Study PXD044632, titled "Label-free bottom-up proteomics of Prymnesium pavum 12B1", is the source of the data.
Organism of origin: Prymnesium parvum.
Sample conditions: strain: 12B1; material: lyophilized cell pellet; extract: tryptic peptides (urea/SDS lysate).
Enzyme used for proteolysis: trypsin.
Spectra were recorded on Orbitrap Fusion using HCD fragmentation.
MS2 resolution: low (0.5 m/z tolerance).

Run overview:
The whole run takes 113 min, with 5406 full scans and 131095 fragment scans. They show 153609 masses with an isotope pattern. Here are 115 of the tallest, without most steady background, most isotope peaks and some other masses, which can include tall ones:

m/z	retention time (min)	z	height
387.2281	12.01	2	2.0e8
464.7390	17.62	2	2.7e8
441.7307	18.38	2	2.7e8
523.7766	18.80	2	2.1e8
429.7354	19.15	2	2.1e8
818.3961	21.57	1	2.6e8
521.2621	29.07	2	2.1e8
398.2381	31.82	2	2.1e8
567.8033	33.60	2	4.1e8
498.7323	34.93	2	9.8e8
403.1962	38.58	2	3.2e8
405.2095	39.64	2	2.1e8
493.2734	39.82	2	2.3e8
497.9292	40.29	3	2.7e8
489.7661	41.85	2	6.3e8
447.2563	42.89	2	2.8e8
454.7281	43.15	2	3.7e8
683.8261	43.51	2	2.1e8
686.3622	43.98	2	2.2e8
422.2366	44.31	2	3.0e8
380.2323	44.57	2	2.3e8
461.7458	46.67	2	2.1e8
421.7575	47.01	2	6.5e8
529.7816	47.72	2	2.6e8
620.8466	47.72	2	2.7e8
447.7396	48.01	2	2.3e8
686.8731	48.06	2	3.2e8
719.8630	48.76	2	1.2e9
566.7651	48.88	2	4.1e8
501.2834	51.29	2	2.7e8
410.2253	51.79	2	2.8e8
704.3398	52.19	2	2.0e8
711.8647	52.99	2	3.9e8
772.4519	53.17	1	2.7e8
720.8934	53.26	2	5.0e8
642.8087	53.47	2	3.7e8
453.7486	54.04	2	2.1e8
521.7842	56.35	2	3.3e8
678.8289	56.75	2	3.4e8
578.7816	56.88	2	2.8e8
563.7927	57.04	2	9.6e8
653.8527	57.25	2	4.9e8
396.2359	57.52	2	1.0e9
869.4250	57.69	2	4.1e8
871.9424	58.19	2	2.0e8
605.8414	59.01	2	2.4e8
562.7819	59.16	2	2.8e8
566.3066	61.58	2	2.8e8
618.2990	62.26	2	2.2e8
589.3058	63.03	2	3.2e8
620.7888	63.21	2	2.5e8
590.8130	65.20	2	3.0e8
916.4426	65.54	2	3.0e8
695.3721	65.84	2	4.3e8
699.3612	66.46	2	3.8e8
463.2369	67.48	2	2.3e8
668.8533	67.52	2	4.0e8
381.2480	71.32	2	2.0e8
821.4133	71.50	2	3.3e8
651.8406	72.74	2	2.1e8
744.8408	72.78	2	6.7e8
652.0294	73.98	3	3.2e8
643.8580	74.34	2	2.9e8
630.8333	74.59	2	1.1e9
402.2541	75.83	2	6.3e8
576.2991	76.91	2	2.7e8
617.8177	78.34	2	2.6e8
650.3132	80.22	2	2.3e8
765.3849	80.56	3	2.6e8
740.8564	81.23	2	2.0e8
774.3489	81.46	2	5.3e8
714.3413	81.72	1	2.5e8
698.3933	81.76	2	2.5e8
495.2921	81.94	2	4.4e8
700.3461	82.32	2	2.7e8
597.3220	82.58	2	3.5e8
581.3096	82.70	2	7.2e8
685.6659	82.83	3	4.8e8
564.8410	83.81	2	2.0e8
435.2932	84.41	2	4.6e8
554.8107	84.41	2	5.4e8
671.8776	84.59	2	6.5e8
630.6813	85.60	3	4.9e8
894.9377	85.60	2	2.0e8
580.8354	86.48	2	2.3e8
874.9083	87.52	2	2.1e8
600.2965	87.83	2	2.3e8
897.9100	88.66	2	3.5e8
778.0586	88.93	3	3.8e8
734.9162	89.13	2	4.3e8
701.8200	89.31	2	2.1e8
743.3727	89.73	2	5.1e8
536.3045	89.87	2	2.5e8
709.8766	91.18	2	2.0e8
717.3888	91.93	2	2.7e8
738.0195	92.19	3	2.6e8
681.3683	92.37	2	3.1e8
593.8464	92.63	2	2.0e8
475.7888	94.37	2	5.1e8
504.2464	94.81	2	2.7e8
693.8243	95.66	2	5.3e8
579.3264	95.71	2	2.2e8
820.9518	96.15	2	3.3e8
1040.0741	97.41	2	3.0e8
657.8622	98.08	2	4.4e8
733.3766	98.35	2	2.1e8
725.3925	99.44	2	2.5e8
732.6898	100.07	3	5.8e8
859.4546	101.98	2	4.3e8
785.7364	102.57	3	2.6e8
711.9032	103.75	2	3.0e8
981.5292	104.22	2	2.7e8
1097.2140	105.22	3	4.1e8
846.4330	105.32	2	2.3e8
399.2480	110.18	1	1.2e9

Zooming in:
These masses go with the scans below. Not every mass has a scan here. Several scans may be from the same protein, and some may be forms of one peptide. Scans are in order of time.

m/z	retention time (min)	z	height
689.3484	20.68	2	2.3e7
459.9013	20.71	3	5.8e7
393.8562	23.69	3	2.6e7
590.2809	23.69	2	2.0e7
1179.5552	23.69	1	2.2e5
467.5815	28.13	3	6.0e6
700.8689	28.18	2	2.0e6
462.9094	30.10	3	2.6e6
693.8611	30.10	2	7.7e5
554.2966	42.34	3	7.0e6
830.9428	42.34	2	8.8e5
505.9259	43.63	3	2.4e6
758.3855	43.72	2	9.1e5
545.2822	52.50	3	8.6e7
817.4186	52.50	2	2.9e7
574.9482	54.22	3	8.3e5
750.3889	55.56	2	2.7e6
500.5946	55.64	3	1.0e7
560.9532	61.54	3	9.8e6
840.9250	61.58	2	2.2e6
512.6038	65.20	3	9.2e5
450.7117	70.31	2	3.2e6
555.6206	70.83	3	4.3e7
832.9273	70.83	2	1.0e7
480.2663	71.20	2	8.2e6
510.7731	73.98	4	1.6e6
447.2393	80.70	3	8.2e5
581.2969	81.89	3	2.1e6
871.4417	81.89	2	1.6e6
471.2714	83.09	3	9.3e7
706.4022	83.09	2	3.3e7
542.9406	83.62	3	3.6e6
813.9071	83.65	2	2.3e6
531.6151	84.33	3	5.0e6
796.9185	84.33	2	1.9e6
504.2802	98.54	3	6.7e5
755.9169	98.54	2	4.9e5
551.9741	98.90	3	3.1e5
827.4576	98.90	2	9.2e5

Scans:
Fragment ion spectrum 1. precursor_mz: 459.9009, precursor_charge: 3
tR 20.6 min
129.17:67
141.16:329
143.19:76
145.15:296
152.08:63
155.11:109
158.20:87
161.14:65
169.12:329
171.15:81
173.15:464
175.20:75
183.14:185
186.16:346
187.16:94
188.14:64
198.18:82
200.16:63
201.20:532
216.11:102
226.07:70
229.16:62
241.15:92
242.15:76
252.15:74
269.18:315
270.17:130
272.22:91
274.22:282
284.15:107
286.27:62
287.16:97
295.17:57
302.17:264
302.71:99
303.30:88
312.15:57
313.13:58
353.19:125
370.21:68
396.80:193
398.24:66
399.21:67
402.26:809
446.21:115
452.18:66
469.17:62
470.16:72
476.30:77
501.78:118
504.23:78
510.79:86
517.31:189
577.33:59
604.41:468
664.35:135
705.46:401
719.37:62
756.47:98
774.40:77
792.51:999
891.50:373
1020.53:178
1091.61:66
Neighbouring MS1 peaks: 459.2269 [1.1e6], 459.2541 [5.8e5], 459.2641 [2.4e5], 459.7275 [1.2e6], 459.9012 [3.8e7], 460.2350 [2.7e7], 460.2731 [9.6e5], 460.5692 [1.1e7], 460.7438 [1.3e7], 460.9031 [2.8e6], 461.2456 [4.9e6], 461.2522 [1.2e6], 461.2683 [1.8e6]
Peptide call: ANTAEVSTSDVRK
Estimated probability: 0.99
Protein: Uncharacterized protein (AB1Y20_008974, A0AB34K2I1)
Peak labels: 792.51 y7 | 402.26 y3 | 604.41 y5 | 705.46 y6 | 891.50 y8 | 186.16 b2 | 169.12 b2-NH3 | 269.18 b3-H2O | 396.80 y7++ | 517.31 y4 | 1020.53 y9 | 353.19 y6++ | 501.78 y9-H2O++ | 446.21 y8++ | 302.71 y5++ | 756.47 b8-H2O | 287.16 b3 | 158.20 a2 | 510.79 y9++ | 774.40 b8 | 470.16 b5-NH3 | 129.17 y1-H2O | 1091.61 y10 | 152.08 y2++ | 469.17 b5-H2O | 286.27 y2-NH3

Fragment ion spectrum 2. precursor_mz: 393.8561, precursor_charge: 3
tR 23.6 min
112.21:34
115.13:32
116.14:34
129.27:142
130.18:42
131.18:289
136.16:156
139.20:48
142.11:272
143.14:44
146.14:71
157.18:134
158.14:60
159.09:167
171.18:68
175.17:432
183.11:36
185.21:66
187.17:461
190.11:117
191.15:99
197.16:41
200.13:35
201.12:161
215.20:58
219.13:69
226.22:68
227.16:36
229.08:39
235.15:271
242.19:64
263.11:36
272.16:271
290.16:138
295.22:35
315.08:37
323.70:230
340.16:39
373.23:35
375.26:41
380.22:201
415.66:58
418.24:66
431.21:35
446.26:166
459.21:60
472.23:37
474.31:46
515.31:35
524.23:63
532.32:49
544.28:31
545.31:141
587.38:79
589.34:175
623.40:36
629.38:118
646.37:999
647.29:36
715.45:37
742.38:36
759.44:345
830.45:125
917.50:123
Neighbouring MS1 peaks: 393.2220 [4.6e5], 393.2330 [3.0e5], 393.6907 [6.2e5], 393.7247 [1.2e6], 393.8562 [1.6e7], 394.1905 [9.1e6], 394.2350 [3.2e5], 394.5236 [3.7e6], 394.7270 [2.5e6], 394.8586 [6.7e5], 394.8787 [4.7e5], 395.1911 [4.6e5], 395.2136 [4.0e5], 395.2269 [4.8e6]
Peptide call: MMSALGGNKDR
Estimated probability: 0.99
Protein: Uncharacterized protein (AB1Y20_008974, A0AB34K2I1)
Peak labels: 646.37 y6 | 175.17 y1 | 759.44 y7 | 272.16 y2-H2O | 235.15 a2 | 323.70 y6++ | 380.22 y7++ | 589.34 y5 | 290.16 y2 | 157.18 y1-H2O | 830.45 y8 | 917.50 y9 | 418.24 y3 | 459.21 y9++ | 415.66 y8++ | 532.32 y4 | 742.38 y7-NH3 | 263.11 b2 | 647.29 y6 13C | 515.31 y4-NH3 | 295.22 y5++

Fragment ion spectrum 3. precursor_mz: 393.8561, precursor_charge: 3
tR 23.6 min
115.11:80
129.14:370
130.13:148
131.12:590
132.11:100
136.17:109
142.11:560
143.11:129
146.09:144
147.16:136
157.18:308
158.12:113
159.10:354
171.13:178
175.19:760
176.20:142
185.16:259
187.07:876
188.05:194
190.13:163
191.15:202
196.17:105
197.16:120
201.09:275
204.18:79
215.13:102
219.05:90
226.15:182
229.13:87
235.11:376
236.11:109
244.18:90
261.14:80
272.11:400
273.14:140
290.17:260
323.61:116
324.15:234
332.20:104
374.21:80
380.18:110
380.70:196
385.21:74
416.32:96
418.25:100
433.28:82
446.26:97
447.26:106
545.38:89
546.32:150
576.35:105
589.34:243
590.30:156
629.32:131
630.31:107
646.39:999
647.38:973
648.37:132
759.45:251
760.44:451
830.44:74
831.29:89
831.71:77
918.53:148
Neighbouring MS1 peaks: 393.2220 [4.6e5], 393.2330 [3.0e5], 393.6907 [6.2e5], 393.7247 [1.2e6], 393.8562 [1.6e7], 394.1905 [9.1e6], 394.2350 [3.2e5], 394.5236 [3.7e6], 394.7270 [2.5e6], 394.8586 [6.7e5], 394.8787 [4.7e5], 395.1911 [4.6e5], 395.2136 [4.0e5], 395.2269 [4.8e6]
The same precursor as scan 2 and at about the same time. Shared peaks include that scan's y2, y3, y5, y6, y6++, y7, y7++ and y8.
Peptide call: MMSALGGNKDR
Estimated probability: 0.98
Protein: Uncharacterized protein (AB1Y20_008974, A0AB34K2I1)
Peak labels: 646.39 y6 | 175.19 y1 | 235.11 a2 | 157.18 y1-H2O | 290.17 y2 | 759.45 y7 | 589.34 y5 | 380.70 y7++ | 629.32 y6-NH3 | 323.61 y6++ | 418.25 y3 | 830.44 y8

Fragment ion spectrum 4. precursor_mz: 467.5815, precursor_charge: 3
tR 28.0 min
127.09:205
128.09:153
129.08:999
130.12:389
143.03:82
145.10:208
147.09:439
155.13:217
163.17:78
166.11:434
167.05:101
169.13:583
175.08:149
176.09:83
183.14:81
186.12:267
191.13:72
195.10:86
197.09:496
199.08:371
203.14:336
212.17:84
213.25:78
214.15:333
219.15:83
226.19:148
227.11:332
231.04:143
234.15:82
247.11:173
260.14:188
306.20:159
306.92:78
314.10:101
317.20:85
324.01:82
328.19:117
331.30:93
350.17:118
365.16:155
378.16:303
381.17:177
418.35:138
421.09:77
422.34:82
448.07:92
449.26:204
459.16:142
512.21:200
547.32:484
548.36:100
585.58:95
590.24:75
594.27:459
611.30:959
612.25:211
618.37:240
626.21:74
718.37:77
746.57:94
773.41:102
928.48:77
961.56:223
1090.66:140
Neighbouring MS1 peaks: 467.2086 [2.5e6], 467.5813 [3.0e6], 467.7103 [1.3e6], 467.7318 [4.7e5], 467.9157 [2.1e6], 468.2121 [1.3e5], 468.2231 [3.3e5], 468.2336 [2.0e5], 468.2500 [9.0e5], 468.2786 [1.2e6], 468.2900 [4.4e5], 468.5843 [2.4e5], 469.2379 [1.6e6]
Peptide call: VNPETNKAESALK
Estimated probability: 0.99
Protein: Uncharacterized protein (AB1Y20_013836, A0AB34IE32)
Peak labels: 129.08 y1-H2O | 197.09 b2-NH3 | 547.32 y5 | 594.27 y11++ | 147.09 y1 | 166.11 y3++ | 214.15 b2 | 186.12 a2 | 618.37 y6 | 961.56 y9 | 260.14 y2 | 1090.66 y10 | 418.35 y4 | 328.19 b6++ | 548.36 y5 13C | 746.57 y7 | 331.30 y3

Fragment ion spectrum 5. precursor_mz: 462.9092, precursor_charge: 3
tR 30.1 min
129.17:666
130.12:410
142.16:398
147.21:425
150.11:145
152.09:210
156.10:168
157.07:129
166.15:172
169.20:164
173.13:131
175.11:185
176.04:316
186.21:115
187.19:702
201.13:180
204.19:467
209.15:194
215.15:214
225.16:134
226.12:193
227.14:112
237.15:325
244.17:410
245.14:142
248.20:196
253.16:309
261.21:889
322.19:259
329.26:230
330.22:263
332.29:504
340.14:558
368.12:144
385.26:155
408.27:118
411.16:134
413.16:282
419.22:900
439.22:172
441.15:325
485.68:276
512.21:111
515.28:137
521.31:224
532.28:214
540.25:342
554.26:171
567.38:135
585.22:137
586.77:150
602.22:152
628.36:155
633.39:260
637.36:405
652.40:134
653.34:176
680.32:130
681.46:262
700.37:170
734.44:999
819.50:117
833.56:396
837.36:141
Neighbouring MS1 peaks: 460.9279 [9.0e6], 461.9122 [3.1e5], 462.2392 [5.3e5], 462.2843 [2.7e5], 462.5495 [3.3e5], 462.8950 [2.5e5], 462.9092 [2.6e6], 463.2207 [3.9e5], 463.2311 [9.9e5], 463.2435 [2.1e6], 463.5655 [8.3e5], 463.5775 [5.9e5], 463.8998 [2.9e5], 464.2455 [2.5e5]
Peptide call: LTSDHVTTISAGGK
Estimated probability: 0.99
Protein: fumarate hydratase (AB1Y20_002565, A0AB34J9P3)
Peak labels: 734.44 y8 | 419.22 y5 | 261.21 y3 | 187.19 a2 | 129.17 y1-H2O | 332.29 y4 | 204.19 y2 | 147.21 y1 | 637.36 y13++ | 833.56 y9 | 633.39 y7 | 215.15 b2 | 532.28 y6 | 653.34 b6 | 554.26 b5 | 586.77 y12++ | 186.21 y2-H2O

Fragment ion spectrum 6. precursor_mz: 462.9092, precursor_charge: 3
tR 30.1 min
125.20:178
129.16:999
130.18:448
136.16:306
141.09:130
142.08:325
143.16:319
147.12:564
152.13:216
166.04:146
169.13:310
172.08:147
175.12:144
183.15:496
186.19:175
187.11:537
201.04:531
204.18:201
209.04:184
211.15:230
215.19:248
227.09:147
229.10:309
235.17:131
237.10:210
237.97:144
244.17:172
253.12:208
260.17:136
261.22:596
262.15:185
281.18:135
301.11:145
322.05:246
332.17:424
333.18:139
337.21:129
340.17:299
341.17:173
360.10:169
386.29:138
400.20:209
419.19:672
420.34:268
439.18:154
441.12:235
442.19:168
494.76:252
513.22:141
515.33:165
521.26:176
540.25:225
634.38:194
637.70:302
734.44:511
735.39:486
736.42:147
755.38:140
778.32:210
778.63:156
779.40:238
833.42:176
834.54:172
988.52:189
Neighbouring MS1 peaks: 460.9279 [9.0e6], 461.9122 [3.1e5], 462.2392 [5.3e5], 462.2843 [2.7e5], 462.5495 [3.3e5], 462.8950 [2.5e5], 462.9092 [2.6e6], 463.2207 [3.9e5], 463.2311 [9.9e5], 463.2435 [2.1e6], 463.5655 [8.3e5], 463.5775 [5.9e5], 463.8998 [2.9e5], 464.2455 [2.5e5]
The same precursor as scan 5 and at about the same time. Recurring here: scan 5's y1, y2, y3, y4, y5, y8, y9 and y13++.
Peptide call: LTSDHVTTISAGGK
Estimated probability: 0.99
Protein: fumarate hydratase (AB1Y20_002565, A0AB34J9P3)
Peak labels: 129.16 y1-H2O | 419.19 y5 | 261.22 y3 | 147.12 y1 | 187.11 a2 or y2-NH3 | 734.44 y8 | 332.17 y4 | 637.70 y13++ | 420.34 y5 13C | 215.19 b2 | 204.18 y2 | 833.42 y9 | 186.19 y2-H2O | 244.17 y3-NH3 | 515.33 y6-NH3

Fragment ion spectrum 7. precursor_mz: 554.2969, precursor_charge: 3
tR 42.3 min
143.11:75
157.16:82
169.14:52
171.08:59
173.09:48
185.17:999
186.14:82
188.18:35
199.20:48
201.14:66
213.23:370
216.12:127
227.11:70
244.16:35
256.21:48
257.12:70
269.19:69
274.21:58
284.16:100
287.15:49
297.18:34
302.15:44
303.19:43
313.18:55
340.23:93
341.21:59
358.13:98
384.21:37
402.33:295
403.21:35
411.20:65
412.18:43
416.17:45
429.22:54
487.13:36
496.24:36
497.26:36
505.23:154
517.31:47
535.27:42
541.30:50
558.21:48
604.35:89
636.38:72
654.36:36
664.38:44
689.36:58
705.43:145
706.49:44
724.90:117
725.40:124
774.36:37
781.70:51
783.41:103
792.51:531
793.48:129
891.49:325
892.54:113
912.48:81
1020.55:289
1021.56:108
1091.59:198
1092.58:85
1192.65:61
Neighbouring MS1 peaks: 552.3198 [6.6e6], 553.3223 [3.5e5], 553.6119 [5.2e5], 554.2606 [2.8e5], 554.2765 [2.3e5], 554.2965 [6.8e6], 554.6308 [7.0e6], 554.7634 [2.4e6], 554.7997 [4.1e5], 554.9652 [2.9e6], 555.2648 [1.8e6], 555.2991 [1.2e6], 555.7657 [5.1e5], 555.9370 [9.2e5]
Relative to scan 1, the neutral mass is about 283.19 Da heavier. The peaks in common include scan 1's y3, y4, y5, y6, y7, y8, y9 and y10.
Peptide call: VLAANTAEVSTSDVRK
Estimated probability: 0.99
Protein: Uncharacterized protein (AB1Y20_008974, A0AB34K2I1)
Peak labels: 185.17 a2 | 792.51 y7 | 213.23 b2 | 891.49 y8 | 402.33 y3 | 1020.55 y9 | 1091.59 y10 | 705.43 y6 | 793.48 y7 13C | 724.90 y14++ | 892.54 y8 13C | 1021.56 y9 13C | 284.16 b3 | 604.35 y5 | 1092.58 y10 13C | 1192.65 y11 | 689.36 y13++ | 256.21 a3 | 517.31 y4 | 706.49 y6 13C | 774.36 y7-H2O | 403.21 y3 13C

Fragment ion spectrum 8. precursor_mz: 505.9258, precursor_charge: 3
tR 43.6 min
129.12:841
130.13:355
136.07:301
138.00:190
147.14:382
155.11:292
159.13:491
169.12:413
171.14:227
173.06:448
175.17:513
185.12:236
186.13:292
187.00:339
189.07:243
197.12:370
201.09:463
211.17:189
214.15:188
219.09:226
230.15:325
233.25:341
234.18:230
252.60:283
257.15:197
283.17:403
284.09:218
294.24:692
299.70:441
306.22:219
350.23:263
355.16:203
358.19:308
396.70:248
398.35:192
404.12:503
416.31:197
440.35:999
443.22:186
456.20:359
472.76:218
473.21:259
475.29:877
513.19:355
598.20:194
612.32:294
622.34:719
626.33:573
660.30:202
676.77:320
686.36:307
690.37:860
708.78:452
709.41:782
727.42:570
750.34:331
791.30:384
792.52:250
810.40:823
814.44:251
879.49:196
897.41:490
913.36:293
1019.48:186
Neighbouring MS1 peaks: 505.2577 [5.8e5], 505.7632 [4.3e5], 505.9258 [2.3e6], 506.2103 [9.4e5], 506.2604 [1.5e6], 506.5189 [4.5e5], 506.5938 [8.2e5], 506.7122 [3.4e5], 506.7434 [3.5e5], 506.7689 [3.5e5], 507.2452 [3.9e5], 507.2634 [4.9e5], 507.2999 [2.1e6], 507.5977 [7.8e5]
Peptide call: VPGKDDITGEPLM[+15.9949]K
Estimated probability: 0.99
Protein: Adenylate kinase active site lid domain-containing protein (AB1Y20_012175, A0AB34IQF8)
Peak labels: 690.37 y6 | 129.12 y1-H2O | 294.24 y2 | 708.78 y13++ | 169.12 a2 | 791.30 y7 | 147.14 y1 | 197.12 b2 | 612.32 b6 | 252.60 y4++ | 473.21 y13+++ | 396.70 y7++ | 660.30 y12++ | 1019.48 y9

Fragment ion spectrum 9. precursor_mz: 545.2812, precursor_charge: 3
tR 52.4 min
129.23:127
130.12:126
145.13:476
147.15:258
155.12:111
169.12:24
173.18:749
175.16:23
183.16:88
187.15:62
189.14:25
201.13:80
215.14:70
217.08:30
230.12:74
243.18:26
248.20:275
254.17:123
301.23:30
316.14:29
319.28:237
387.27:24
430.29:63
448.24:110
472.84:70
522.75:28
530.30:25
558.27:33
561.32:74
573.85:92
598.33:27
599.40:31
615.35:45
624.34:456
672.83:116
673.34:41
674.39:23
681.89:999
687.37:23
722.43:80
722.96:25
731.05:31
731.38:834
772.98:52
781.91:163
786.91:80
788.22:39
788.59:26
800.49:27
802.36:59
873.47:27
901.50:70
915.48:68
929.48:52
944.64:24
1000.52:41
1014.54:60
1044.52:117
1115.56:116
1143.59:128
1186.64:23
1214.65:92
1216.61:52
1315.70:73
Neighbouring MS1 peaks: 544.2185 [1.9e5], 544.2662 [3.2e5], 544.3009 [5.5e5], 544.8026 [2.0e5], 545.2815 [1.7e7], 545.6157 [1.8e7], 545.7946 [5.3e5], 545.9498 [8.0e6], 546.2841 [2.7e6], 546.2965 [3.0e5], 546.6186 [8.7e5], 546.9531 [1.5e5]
Peptide call: ATVDTSDRNILEATK
Estimated probability: 0.99
Protein: Uncharacterized protein (AB1Y20_008974, A0AB34K2I1)
Peak labels: 681.89 y12++ | 731.38 y13++ | 173.18 b2 | 145.13 a2 | 624.34 y11++ | 248.20 y2 | 147.15 y1 | 319.28 y3 | 781.91 y14++ | 129.23 y1-H2O | 254.17 b3-H2O | 672.83 y12-H2O++ | 155.12 b2-H2O | 448.24 y4 | 573.85 y10++ | 722.43 y13-H2O++ | 230.12 y2-H2O | 561.32 y5 | 1315.70 b12 | 472.84 y8++ | 430.29 y4-H2O | 772.98 y14-H2O++ | 615.35 y11-H2O++ | 301.23 y3-H2O | 788.59 y7 | 530.30 y9++ | 944.64 y8 | 387.27 b4 | 1186.64 b11

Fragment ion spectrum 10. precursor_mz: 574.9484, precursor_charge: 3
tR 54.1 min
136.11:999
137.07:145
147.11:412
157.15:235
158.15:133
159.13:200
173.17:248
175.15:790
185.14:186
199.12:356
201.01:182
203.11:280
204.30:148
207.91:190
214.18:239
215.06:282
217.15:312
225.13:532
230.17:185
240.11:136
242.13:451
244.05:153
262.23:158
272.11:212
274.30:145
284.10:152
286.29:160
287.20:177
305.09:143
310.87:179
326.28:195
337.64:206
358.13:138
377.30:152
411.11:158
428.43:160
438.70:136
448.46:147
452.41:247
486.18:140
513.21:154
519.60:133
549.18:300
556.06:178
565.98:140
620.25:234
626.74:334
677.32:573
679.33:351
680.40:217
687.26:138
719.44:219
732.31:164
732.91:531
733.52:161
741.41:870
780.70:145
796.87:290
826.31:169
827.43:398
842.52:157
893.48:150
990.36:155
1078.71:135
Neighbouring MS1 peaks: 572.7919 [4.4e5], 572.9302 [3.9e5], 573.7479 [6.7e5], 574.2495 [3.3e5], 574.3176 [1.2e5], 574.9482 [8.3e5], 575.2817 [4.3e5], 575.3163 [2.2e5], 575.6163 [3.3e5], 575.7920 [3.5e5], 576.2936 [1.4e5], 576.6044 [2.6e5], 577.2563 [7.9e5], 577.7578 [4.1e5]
Peptide call: LQQTSGATFDLDRDR
Estimated probability: 0.90
Protein: K Homology domain-containing protein (AB1Y20_003563, A0AB34J7B5)
Peak labels: 741.41 y13++ | 175.15 y1 | 677.32 y12++ | 225.13 b2-NH3 | 242.13 b2 | 626.74 y11++ | 214.18 a2 | 157.15 y1-H2O | 337.64 y5++ | 519.60 y8++

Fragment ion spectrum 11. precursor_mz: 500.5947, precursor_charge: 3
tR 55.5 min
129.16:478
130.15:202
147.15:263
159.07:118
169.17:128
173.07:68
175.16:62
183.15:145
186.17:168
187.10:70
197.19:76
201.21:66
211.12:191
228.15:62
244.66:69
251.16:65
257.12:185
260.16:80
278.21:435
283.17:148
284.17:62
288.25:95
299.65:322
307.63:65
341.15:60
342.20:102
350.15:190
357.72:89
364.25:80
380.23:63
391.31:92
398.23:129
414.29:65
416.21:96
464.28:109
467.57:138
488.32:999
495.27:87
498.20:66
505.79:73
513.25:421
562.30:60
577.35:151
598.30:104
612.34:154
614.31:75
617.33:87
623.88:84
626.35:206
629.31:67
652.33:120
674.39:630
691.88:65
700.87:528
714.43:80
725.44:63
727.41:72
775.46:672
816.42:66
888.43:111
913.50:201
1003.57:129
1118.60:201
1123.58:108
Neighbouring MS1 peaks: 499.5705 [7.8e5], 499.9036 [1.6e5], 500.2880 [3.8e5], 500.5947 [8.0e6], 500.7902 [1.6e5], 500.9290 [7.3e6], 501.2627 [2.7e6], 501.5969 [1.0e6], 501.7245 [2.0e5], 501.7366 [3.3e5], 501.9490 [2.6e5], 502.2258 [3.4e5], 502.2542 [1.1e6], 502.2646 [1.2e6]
Relative to scan 8, the neutral mass is about 15.99 Da lighter. The peaks in common include scan 8's b2, b6 and y1. Shifted by that mass, divided by the ion's charge: scan 8's y2 to 278.21, y4++ to 244.66, y6 to 674.39, y7 to 775.46, y9 to 1003.57.
Peptide call: VPGKDDITGEPLMK
Estimated probability: 0.99
Protein: Adenylate kinase active site lid domain-containing protein (AB1Y20_012175, A0AB34IQF8)
Peak labels: 488.32 y4 | 775.46 y7 | 674.39 y6 | 700.87 y13++ | 129.16 y1-H2O | 278.21 y2 | 147.15 y1 | 1118.60 y10 | 612.34 b6 | 1003.57 y9 | 169.17 a2 | 652.33 y12++ | 888.43 y8 | 391.31 y3 | 617.33 y5 | 623.88 y11++ | 364.25 b4-H2O | 260.16 y2-H2O | 197.19 b2 | 244.66 y4++ | 691.88 y13-H2O++ | 725.44 b7

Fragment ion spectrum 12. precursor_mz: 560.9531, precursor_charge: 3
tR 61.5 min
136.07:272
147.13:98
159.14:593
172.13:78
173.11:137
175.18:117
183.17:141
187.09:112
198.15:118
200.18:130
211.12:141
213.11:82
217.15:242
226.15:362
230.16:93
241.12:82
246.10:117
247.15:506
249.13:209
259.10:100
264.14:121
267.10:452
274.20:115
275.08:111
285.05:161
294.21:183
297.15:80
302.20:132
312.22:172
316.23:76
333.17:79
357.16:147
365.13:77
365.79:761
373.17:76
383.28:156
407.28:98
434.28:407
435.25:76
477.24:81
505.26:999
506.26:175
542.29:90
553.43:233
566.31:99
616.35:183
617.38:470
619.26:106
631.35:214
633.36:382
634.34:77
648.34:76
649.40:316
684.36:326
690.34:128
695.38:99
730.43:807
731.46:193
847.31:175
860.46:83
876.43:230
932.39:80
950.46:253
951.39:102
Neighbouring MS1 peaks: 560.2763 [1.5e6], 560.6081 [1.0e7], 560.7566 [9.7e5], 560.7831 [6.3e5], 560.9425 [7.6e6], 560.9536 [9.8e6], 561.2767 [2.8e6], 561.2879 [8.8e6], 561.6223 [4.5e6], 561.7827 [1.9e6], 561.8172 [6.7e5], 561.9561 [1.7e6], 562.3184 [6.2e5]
Peptide call: QYEESLDAKPLLM[+15.9949]K
Estimated probability: 0.90
Protein: Peroxisomal membrane protein MPV17 (AB1Y20_000207, A0AB34K7J3)
Peak labels: 617.38 y5 | 136.07 immonium Y | 294.21 y2 | 264.14 a2 | 274.20 b2-H2O | 619.26 b5-H2O | 695.38 y12++ | 566.31 y10++ | 147.13 y1 | 407.28 y3 | 373.17 y6++

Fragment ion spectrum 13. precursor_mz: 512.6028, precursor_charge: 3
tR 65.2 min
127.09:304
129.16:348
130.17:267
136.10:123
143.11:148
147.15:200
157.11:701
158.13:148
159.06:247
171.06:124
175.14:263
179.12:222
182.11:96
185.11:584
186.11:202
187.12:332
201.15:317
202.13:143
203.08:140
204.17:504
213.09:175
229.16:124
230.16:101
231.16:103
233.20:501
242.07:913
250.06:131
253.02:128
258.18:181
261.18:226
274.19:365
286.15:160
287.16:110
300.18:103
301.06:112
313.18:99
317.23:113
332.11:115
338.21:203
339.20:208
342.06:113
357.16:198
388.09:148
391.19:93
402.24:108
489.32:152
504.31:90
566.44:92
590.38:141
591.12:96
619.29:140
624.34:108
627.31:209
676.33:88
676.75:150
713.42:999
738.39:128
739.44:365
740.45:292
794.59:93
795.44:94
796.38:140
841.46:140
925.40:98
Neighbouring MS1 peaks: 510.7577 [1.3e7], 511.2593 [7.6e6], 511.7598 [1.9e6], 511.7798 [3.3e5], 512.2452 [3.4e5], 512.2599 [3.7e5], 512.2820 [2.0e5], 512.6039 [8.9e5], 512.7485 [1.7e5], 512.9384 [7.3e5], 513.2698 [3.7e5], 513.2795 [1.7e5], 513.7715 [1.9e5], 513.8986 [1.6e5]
Peptide call: LADGPDEVHLTAIGK
Estimated probability: 0.99
Protein: Acyl-CoA dehydrogenase family member 11 (AB1Y20_008134, A0AB34ITW0)
Peak labels: 157.11 a2 | 185.11 b2 | 204.17 y2 | 739.44 y7 | 129.16 y1-H2O | 187.12 y2-NH3 | 339.20 b4-H2O | 147.15 y1 | 357.16 b4 | 489.32 y5 | 590.38 y11++ | 619.29 y12++ | 317.23 y3 | 300.18 b3 | 676.33 y13++

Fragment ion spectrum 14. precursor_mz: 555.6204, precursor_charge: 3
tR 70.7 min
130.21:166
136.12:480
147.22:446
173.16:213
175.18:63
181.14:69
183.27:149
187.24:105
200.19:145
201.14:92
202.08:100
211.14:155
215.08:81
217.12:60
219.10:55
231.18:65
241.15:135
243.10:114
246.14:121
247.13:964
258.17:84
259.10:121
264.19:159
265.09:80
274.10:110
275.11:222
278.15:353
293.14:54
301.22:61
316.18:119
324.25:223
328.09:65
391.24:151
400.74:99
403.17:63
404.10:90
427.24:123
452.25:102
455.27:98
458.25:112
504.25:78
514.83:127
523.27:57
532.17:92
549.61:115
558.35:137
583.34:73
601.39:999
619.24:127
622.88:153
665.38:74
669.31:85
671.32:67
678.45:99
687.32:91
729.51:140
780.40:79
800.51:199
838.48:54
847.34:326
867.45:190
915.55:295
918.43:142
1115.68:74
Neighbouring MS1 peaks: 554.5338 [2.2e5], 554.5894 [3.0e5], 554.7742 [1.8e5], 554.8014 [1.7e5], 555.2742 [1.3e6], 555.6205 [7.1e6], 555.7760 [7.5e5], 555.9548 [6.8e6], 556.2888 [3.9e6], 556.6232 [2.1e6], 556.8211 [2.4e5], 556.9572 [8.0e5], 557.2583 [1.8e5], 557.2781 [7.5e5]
Compared with scan 12, the neutral mass is about 16.00 Da lighter. Recurring here: scan 12's y1. Shifted by that mass, divided by the ion's charge: scan 12's y2 to 278.15, y3 to 391.24, y5 to 601.39, y10++ to 558.35, y12++ to 687.32.
Peptide call: QYEESLDAKPLLMK
Estimated probability: 0.99
Protein: Peroxisomal membrane protein MPV17 (AB1Y20_000207, A0AB34K7J3)
Peak labels: 601.39 y5 | 136.12 immonium Y | 147.22 y1 | 278.15 y2 | 847.34 b7-H2O | 915.55 y8 | 275.11 b2-NH3 | 800.51 y7 | 264.19 a2 | 622.88 y11++ | 391.24 y3 | 918.43 b8-H2O | 729.51 y6 | 558.35 y10++ | 514.83 y9++ | 619.24 b5-H2O | 458.25 y8++ | 274.10 b2-H2O | 400.74 y7++ | 678.45 y12-H2O++ | 532.17 b4-H2O | 687.32 y12++ | 404.10 b3-NH3 | 504.25 y4 | 1115.68 y10 | 583.34 y5-H2O | 403.17 b3-H2O | 301.22 y5++

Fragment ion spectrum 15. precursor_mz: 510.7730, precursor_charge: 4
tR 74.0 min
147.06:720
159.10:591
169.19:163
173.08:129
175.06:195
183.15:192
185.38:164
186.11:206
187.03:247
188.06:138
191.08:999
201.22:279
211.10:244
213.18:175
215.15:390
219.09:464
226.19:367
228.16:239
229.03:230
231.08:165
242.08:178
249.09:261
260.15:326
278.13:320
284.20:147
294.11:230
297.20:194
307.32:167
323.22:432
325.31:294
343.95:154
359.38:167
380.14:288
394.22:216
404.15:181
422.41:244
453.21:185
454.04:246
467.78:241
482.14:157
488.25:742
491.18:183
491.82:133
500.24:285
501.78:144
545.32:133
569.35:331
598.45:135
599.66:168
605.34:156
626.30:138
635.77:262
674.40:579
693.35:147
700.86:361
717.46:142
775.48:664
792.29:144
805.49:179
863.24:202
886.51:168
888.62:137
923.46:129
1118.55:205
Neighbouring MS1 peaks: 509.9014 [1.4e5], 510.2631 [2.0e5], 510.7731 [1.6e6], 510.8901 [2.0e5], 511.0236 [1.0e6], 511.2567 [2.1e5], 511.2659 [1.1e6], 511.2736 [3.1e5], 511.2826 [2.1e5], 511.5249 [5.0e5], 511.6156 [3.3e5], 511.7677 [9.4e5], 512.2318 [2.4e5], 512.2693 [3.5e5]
Relative to scan 11, the neutral mass is about 540.30 Da heavier. The peaks in common include that scan's y1, y2, y4, y6, y7, y10 and y13++.
Peptide call: FAPPKVPGKDDITGEPLMK
Estimated probability: 0.99
Protein: Adenylate kinase active site lid domain-containing protein (AB1Y20_012175, A0AB34IQF8)
Peak labels: 191.08 a2 | 488.25 y4 | 147.06 y1 | 775.48 y7 | 674.40 y6 | 219.09 b2 | 700.86 y13++ | 260.15 y2-H2O | 278.13 y2 | 1118.55 y10 | 863.24 y16++

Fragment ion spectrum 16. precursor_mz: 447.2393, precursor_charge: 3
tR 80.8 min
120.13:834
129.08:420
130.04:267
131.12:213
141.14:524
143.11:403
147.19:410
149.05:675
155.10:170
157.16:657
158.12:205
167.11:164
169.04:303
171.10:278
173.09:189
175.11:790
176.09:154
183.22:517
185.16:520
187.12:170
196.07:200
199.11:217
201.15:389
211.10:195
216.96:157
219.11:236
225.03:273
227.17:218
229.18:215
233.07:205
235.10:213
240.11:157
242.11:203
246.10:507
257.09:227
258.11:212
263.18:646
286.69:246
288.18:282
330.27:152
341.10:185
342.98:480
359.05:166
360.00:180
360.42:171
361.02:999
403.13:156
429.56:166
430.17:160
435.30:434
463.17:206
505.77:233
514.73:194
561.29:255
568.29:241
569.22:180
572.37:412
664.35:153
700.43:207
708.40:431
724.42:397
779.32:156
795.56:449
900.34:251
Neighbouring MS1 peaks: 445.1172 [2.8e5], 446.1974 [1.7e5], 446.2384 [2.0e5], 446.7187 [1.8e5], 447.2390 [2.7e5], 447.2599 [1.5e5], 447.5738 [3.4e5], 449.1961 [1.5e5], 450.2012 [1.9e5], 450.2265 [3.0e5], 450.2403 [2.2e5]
Peptide call: TPLQEAQHFLR
Estimated probability: 0.99
Protein: Myosin motor domain-containing protein (AB1Y20_008631, A0AB34IR19)
Peak labels: 120.13 immonium F | 175.11 y1 | 157.16 y1-H2O | 435.30 y3 | 572.37 y4 | 288.18 y2 | 171.10 a2 | 900.34 y7 | 286.69 y4++ | 199.11 b2 | 700.43 y5 | 514.73 y8++

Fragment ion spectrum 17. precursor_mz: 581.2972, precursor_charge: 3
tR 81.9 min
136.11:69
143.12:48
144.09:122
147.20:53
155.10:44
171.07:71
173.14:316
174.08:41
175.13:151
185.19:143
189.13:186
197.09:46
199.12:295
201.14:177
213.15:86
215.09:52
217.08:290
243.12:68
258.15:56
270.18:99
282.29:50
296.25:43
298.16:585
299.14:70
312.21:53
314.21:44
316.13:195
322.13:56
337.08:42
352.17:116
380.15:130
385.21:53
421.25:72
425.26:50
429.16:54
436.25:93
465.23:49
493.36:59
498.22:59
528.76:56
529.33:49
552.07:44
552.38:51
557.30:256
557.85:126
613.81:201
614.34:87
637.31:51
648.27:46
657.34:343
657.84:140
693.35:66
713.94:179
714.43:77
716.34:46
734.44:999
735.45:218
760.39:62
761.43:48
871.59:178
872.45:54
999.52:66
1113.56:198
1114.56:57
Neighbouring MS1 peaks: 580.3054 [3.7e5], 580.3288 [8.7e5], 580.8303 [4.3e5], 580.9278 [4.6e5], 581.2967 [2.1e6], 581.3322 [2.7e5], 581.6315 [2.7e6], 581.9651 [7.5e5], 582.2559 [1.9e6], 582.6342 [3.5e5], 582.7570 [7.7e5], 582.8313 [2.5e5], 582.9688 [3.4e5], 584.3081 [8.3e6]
Peptide call: DTVLSLGGGAHPSEVFR
Estimated probability: 0.99
Protein: oligopeptidase A (AB1Y20_021400, A0AB34JI59)
Peak labels: 734.44 y6 | 298.16 b3-H2O | 657.34 y13++ | 199.12 b2-H2O | 217.08 b2 | 557.30 y11++ | 735.45 y6 13C | 613.81 y12++ | 1113.56 y11 | 316.13 b3 | 189.13 a2 | 713.94 y14++ | 871.59 y7 or b10 | 175.13 y1 | 436.25 b10++ or y7++ | 421.25 y3 | 999.52 y9 | 498.22 b5-H2O | 1114.56 y11 13C | 322.13 y2 | 528.76 y10++ | 429.16 b4 | 637.31 y5 | 716.34 y6-H2O

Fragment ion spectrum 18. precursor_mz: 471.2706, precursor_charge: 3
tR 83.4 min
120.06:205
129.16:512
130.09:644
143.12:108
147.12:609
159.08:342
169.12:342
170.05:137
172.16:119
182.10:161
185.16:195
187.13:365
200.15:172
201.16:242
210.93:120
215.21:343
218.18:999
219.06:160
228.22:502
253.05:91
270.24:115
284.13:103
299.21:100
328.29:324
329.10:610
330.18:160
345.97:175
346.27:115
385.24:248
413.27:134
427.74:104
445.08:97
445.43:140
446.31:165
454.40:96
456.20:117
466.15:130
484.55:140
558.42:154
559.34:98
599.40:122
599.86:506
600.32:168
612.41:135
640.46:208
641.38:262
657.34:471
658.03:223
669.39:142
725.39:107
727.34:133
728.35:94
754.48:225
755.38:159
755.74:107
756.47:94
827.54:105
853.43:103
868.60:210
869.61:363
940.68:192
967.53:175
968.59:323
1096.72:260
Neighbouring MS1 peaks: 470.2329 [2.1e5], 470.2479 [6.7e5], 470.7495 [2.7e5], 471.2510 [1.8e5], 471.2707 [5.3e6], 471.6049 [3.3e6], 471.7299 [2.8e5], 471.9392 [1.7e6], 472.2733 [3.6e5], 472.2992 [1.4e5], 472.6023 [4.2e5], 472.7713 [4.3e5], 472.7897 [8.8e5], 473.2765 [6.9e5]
Peptide call: VDLRPSWLVQAK
Estimated probability: 0.99
Protein: Uncharacterized protein (AB1Y20_008974, A0AB34K2I1)
Peak labels: 218.18 y2 | 147.12 y1 | 129.16 y1-H2O | 599.86 y10++ | 657.34 y11++ | 187.13 a2 | 215.21 b2 | 159.08 immonium W | 328.29 b3 or y3-H2O | 201.16 y2-NH3 | 967.53 b8 | 200.15 y2-H2O | 558.42 y5 | 445.43 y4 | 484.55 b8++ | 346.27 y3 | 427.74 b7++

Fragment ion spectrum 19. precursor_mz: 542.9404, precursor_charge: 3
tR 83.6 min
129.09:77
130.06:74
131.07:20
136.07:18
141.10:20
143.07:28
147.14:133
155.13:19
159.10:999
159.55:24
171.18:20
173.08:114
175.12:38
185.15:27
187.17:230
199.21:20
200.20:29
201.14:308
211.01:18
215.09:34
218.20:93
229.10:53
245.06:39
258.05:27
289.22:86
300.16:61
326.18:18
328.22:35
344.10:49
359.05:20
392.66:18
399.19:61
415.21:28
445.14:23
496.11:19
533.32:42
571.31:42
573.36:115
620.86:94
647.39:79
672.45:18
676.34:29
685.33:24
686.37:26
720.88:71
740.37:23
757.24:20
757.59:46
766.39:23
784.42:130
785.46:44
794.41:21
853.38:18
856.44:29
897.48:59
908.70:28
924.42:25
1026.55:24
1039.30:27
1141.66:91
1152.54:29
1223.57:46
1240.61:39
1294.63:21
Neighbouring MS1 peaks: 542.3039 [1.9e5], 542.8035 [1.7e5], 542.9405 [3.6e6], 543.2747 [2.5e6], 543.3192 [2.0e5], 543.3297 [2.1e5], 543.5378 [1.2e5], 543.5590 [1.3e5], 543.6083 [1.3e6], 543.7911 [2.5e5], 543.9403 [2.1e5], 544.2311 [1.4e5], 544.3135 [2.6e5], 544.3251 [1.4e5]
Peptide call: SVAEVDELHNMLAAK
Estimated probability: 0.99
Protein: oligopeptidase A (AB1Y20_021400, A0AB34JI59)
Peak labels: 159.10 a2 | 201.14 y2-NH3 | 187.17 b2 | 147.14 y1 | 784.42 y7 | 573.36 a6 | 620.86 y11++ | 218.20 y2 | 1141.66 y10 | 289.22 y3 | 647.39 y6 | 129.09 y1-H2O | 720.88 y13++ | 897.48 y8 | 785.46 y7 13C | 533.32 y5 | 571.31 y10++ | 1240.61 y11 | 676.34 y12-H2O++ | 200.20 y2-H2O | 1026.55 y9 | 685.33 y12++

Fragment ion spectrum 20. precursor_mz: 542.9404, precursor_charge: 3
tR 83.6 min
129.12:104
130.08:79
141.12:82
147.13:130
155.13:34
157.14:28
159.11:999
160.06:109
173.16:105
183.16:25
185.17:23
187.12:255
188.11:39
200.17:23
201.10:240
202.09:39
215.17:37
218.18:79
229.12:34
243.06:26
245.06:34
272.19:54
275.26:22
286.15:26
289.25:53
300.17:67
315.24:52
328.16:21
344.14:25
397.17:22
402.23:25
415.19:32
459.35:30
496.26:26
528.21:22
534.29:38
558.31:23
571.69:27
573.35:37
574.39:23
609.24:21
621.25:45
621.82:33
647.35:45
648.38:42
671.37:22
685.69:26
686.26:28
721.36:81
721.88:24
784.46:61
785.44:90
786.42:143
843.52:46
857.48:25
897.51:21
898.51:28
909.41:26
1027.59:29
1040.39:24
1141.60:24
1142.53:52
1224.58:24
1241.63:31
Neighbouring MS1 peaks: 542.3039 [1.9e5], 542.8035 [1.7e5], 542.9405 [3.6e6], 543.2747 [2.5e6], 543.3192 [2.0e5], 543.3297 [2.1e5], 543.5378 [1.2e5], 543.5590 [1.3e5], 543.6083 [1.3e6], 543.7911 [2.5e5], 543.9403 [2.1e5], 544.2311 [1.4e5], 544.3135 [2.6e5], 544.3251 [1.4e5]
Same precursor as scan 19 and at about the same time. Shared peaks include that scan's y1, y2, y3, y6, y7, y8, y10 and y13++.
Peptide call: SVAEVDELHNMLAAK
Estimated probability: 0.99
Protein: oligopeptidase A (AB1Y20_021400, A0AB34JI59)
Peak labels: 159.11 a2 | 187.12 b2 | 201.10 y2-NH3 | 147.13 y1 | 129.12 y1-H2O | 721.36 y13++ | 218.18 y2 | 784.46 y7 | 272.19 y3-NH3 | 289.25 y3 | 843.52 b8 | 647.35 y6 | 573.35 a6 | 402.23 y4 | 1141.60 y10 | 200.17 y2-H2O | 897.51 y8

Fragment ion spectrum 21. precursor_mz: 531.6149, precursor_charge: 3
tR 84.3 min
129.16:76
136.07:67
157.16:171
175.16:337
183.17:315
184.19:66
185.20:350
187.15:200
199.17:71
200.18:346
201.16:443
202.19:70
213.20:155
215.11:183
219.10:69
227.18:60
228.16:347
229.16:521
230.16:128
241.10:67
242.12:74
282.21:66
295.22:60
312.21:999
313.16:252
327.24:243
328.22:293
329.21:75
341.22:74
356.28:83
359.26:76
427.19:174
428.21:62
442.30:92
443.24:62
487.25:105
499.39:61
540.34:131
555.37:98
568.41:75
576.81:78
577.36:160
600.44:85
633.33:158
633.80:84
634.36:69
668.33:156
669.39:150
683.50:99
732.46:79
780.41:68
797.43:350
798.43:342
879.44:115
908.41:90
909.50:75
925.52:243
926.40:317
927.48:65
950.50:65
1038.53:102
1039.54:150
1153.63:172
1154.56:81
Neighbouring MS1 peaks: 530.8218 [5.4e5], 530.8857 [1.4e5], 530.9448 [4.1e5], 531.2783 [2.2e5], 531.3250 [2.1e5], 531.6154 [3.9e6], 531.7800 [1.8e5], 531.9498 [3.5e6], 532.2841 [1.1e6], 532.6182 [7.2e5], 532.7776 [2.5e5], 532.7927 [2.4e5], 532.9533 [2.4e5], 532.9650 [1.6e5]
Peptide call: LDVINLQEQLDHR
Estimated probability: 0.99
Protein: Uncharacterized protein (AB1Y20_004360, A0AB34IY88)
Peak labels: 312.21 y2 | 229.16 b2 | 201.16 a2 | 797.43 y6 | 175.16 y1 | 328.22 b3 | 925.52 y7 or b8 | 427.19 y3 | 157.16 y1-H2O | 633.33 y10++ | 668.33 y5 | 540.34 y4 | 1038.53 y8 | 555.37 b5 | 576.81 y9++ | 780.41 y6-NH3 | 428.21 y3 13C | 295.22 y2-NH3

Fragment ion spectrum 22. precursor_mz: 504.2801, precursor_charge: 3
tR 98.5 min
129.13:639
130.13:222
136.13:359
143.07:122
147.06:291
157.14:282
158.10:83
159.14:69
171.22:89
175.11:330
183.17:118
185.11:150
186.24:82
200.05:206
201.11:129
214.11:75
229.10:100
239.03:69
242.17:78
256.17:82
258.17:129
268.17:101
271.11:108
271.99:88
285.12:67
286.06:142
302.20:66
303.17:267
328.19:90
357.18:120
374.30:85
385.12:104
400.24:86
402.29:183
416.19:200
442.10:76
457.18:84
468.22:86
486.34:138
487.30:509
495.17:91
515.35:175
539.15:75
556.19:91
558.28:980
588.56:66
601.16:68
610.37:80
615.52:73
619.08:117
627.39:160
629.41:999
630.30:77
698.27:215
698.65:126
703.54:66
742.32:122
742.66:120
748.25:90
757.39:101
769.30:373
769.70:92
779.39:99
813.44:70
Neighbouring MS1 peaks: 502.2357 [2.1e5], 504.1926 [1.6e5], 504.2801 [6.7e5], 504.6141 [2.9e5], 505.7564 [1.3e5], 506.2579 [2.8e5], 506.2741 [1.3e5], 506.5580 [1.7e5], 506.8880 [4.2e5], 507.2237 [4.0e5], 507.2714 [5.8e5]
Peptide call: AQQEVAAALAAALQR
Estimated probability: 0.99
Protein: Myosin motor domain-containing protein (AB1Y20_008631, A0AB34IR19)
Peak labels: 629.41 y6 | 558.28 y5 | 487.30 y4 | 769.30 b8 | 175.11 y1 | 303.17 y2 | 698.27 b7 | 200.05 b2 | 416.19 y3 | 627.39 b6 | 385.12 b8++ | 556.19 b5 | 328.19 b3 | 468.22 b10-H2O++ | 457.18 b4 | 630.30 y6 13C | 813.44 y8 | 285.12 y2-H2O

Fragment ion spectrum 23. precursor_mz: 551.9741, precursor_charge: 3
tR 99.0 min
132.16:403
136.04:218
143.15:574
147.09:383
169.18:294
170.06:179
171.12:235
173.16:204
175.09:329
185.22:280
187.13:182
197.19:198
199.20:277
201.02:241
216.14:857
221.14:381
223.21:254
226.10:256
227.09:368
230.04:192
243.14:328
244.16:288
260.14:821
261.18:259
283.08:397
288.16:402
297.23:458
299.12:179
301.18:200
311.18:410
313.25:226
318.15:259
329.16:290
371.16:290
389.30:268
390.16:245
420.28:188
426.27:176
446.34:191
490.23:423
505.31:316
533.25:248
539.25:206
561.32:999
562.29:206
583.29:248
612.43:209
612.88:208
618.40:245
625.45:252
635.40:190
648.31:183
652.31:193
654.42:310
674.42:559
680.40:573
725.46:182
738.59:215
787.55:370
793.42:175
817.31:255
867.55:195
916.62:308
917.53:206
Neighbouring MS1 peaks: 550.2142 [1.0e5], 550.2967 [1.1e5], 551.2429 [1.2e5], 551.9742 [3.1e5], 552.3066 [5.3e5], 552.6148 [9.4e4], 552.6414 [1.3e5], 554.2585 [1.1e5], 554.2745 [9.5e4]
Peptide call: TNLPAQIEILATAGNK
Estimated probability: 0.99
Protein: fumarate hydratase (AB1Y20_002565, A0AB34J9P3)
Peak labels: 561.32 y6 | 216.14 b2 | 674.42 y7 | 490.23 y5 | 311.18 b3-H2O | 147.09 y1 | 787.55 y8 | 243.14 y2-H2O | 916.62 y9 | 329.16 b3 | 389.30 y4 | 318.15 y3 | 261.18 y2 | 625.45 b6 | 917.53 y9 13C | 562.29 y6 13C | 301.18 a3 or y3-NH3 | 867.55 b8 | 426.27 b4

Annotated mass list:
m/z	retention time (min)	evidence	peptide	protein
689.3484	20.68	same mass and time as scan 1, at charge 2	ANTAEVSTSDVRK	Uncharacterized protein (A0AB34K2I1)
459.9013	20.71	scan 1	ANTAEVSTSDVRK	Uncharacterized protein (A0AB34K2I1)
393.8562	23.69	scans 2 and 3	MMSALGGNKDR	Uncharacterized protein (A0AB34K2I1)
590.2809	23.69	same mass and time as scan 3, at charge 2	MMSALGGNKDR	Uncharacterized protein (A0AB34K2I1)
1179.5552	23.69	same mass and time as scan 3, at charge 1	MMSALGGNKDR	Uncharacterized protein (A0AB34K2I1)
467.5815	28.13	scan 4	VNPETNKAESALK	Uncharacterized protein (A0AB34IE32)
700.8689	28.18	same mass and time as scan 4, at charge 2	VNPETNKAESALK	Uncharacterized protein (A0AB34IE32)
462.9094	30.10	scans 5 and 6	LTSDHVTTISAGGK	fumarate hydratase (A0AB34J9P3)
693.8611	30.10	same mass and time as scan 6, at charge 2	LTSDHVTTISAGGK	fumarate hydratase (A0AB34J9P3)
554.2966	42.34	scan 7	VLAANTAEVSTSDVRK	Uncharacterized protein (A0AB34K2I1)
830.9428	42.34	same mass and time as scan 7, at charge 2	VLAANTAEVSTSDVRK	Uncharacterized protein (A0AB34K2I1)
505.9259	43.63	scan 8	VPGKDDITGEPLM[+15.9949]K	Adenylate kinase active site lid domain-containing protein (A0AB34IQF8)
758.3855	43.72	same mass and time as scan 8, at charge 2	VPGKDDITGEPLM[+15.9949]K	Adenylate kinase active site lid domain-containing protein (A0AB34IQF8)
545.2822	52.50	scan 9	ATVDTSDRNILEATK	Uncharacterized protein (A0AB34K2I1)
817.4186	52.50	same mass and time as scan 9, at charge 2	ATVDTSDRNILEATK	Uncharacterized protein (A0AB34K2I1)
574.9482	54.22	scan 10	LQQTSGATFDLDRDR	K Homology domain-containing protein (A0AB34J7B5)
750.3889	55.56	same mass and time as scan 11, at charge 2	VPGKDDITGEPLMK	Adenylate kinase active site lid domain-containing protein (A0AB34IQF8)
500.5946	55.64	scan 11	VPGKDDITGEPLMK	Adenylate kinase active site lid domain-containing protein (A0AB34IQF8)
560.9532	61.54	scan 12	QYEESLDAKPLLM[+15.9949]K	Peroxisomal membrane protein MPV17 (A0AB34K7J3)
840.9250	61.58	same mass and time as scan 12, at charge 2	QYEESLDAKPLLM[+15.9949]K	Peroxisomal membrane protein MPV17 (A0AB34K7J3)
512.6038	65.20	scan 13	LADGPDEVHLTAIGK	Acyl-CoA dehydrogenase family member 11 (A0AB34ITW0)
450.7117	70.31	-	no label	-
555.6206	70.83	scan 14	QYEESLDAKPLLMK	Peroxisomal membrane protein MPV17 (A0AB34K7J3)
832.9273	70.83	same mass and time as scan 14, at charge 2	QYEESLDAKPLLMK	Peroxisomal membrane protein MPV17 (A0AB34K7J3)
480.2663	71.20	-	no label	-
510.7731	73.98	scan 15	FAPPKVPGKDDITGEPLMK	Adenylate kinase active site lid domain-containing protein (A0AB34IQF8)
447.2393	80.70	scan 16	TPLQEAQHFLR	Myosin motor domain-containing protein (A0AB34IR19)
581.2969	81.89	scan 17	DTVLSLGGGAHPSEVFR	oligopeptidase A (A0AB34JI59)
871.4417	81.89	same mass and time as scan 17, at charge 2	DTVLSLGGGAHPSEVFR	oligopeptidase A (A0AB34JI59)
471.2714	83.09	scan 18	VDLRPSWLVQAK	Uncharacterized protein (A0AB34K2I1)
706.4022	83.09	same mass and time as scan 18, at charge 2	VDLRPSWLVQAK	Uncharacterized protein (A0AB34K2I1)
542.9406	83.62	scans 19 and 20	SVAEVDELHNMLAAK	oligopeptidase A (A0AB34JI59)
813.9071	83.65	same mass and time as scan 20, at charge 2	SVAEVDELHNMLAAK	oligopeptidase A (A0AB34JI59)
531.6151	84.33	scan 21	LDVINLQEQLDHR	Uncharacterized protein (A0AB34IY88)
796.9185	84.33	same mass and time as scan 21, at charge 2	LDVINLQEQLDHR	Uncharacterized protein (A0AB34IY88)
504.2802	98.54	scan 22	AQQEVAAALAAALQR	Myosin motor domain-containing protein (A0AB34IR19)
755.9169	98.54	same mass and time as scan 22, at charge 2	AQQEVAAALAAALQR	Myosin motor domain-containing protein (A0AB34IR19)
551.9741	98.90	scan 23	TNLPAQIEILATAGNK	fumarate hydratase (A0AB34J9P3)
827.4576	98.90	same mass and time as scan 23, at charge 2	TNLPAQIEILATAGNK	fumarate hydratase (A0AB34J9P3)

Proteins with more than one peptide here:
- Scans 1, 2, 3, 7, 9 and 18: 5 peptides of Uncharacterized protein (AB1Y20_008974, A0AB34K2I1). These scans cover residues 12-27, 135-146, 152-162 and 222-236 of its 245 residues.
- Scans 5, 6 and 23: 2 peptides of fumarate hydratase (AB1Y20_002565, A0AB34J9P3). These scans cover residues 46-59 and 184-199 of its 564 residues.
- Scans 8, 11 and 15: 2 peptides of Adenylate kinase active site lid domain-containing protein (AB1Y20_012175, A0AB34IQF8). These scans cover residues 156-174 of its 229 residues.
- Scans 16 and 22: 2 peptides of Myosin motor domain-containing protein (AB1Y20_008631, A0AB34IR19). These scans cover residues 906-920 and 1689-1699 of its 1731 residues.
- Scans 17, 19 and 20: 2 peptides of oligopeptidase A (AB1Y20_021400, A0AB34JI59). These scans cover residues 335-349 and 697-713 of its 734 residues.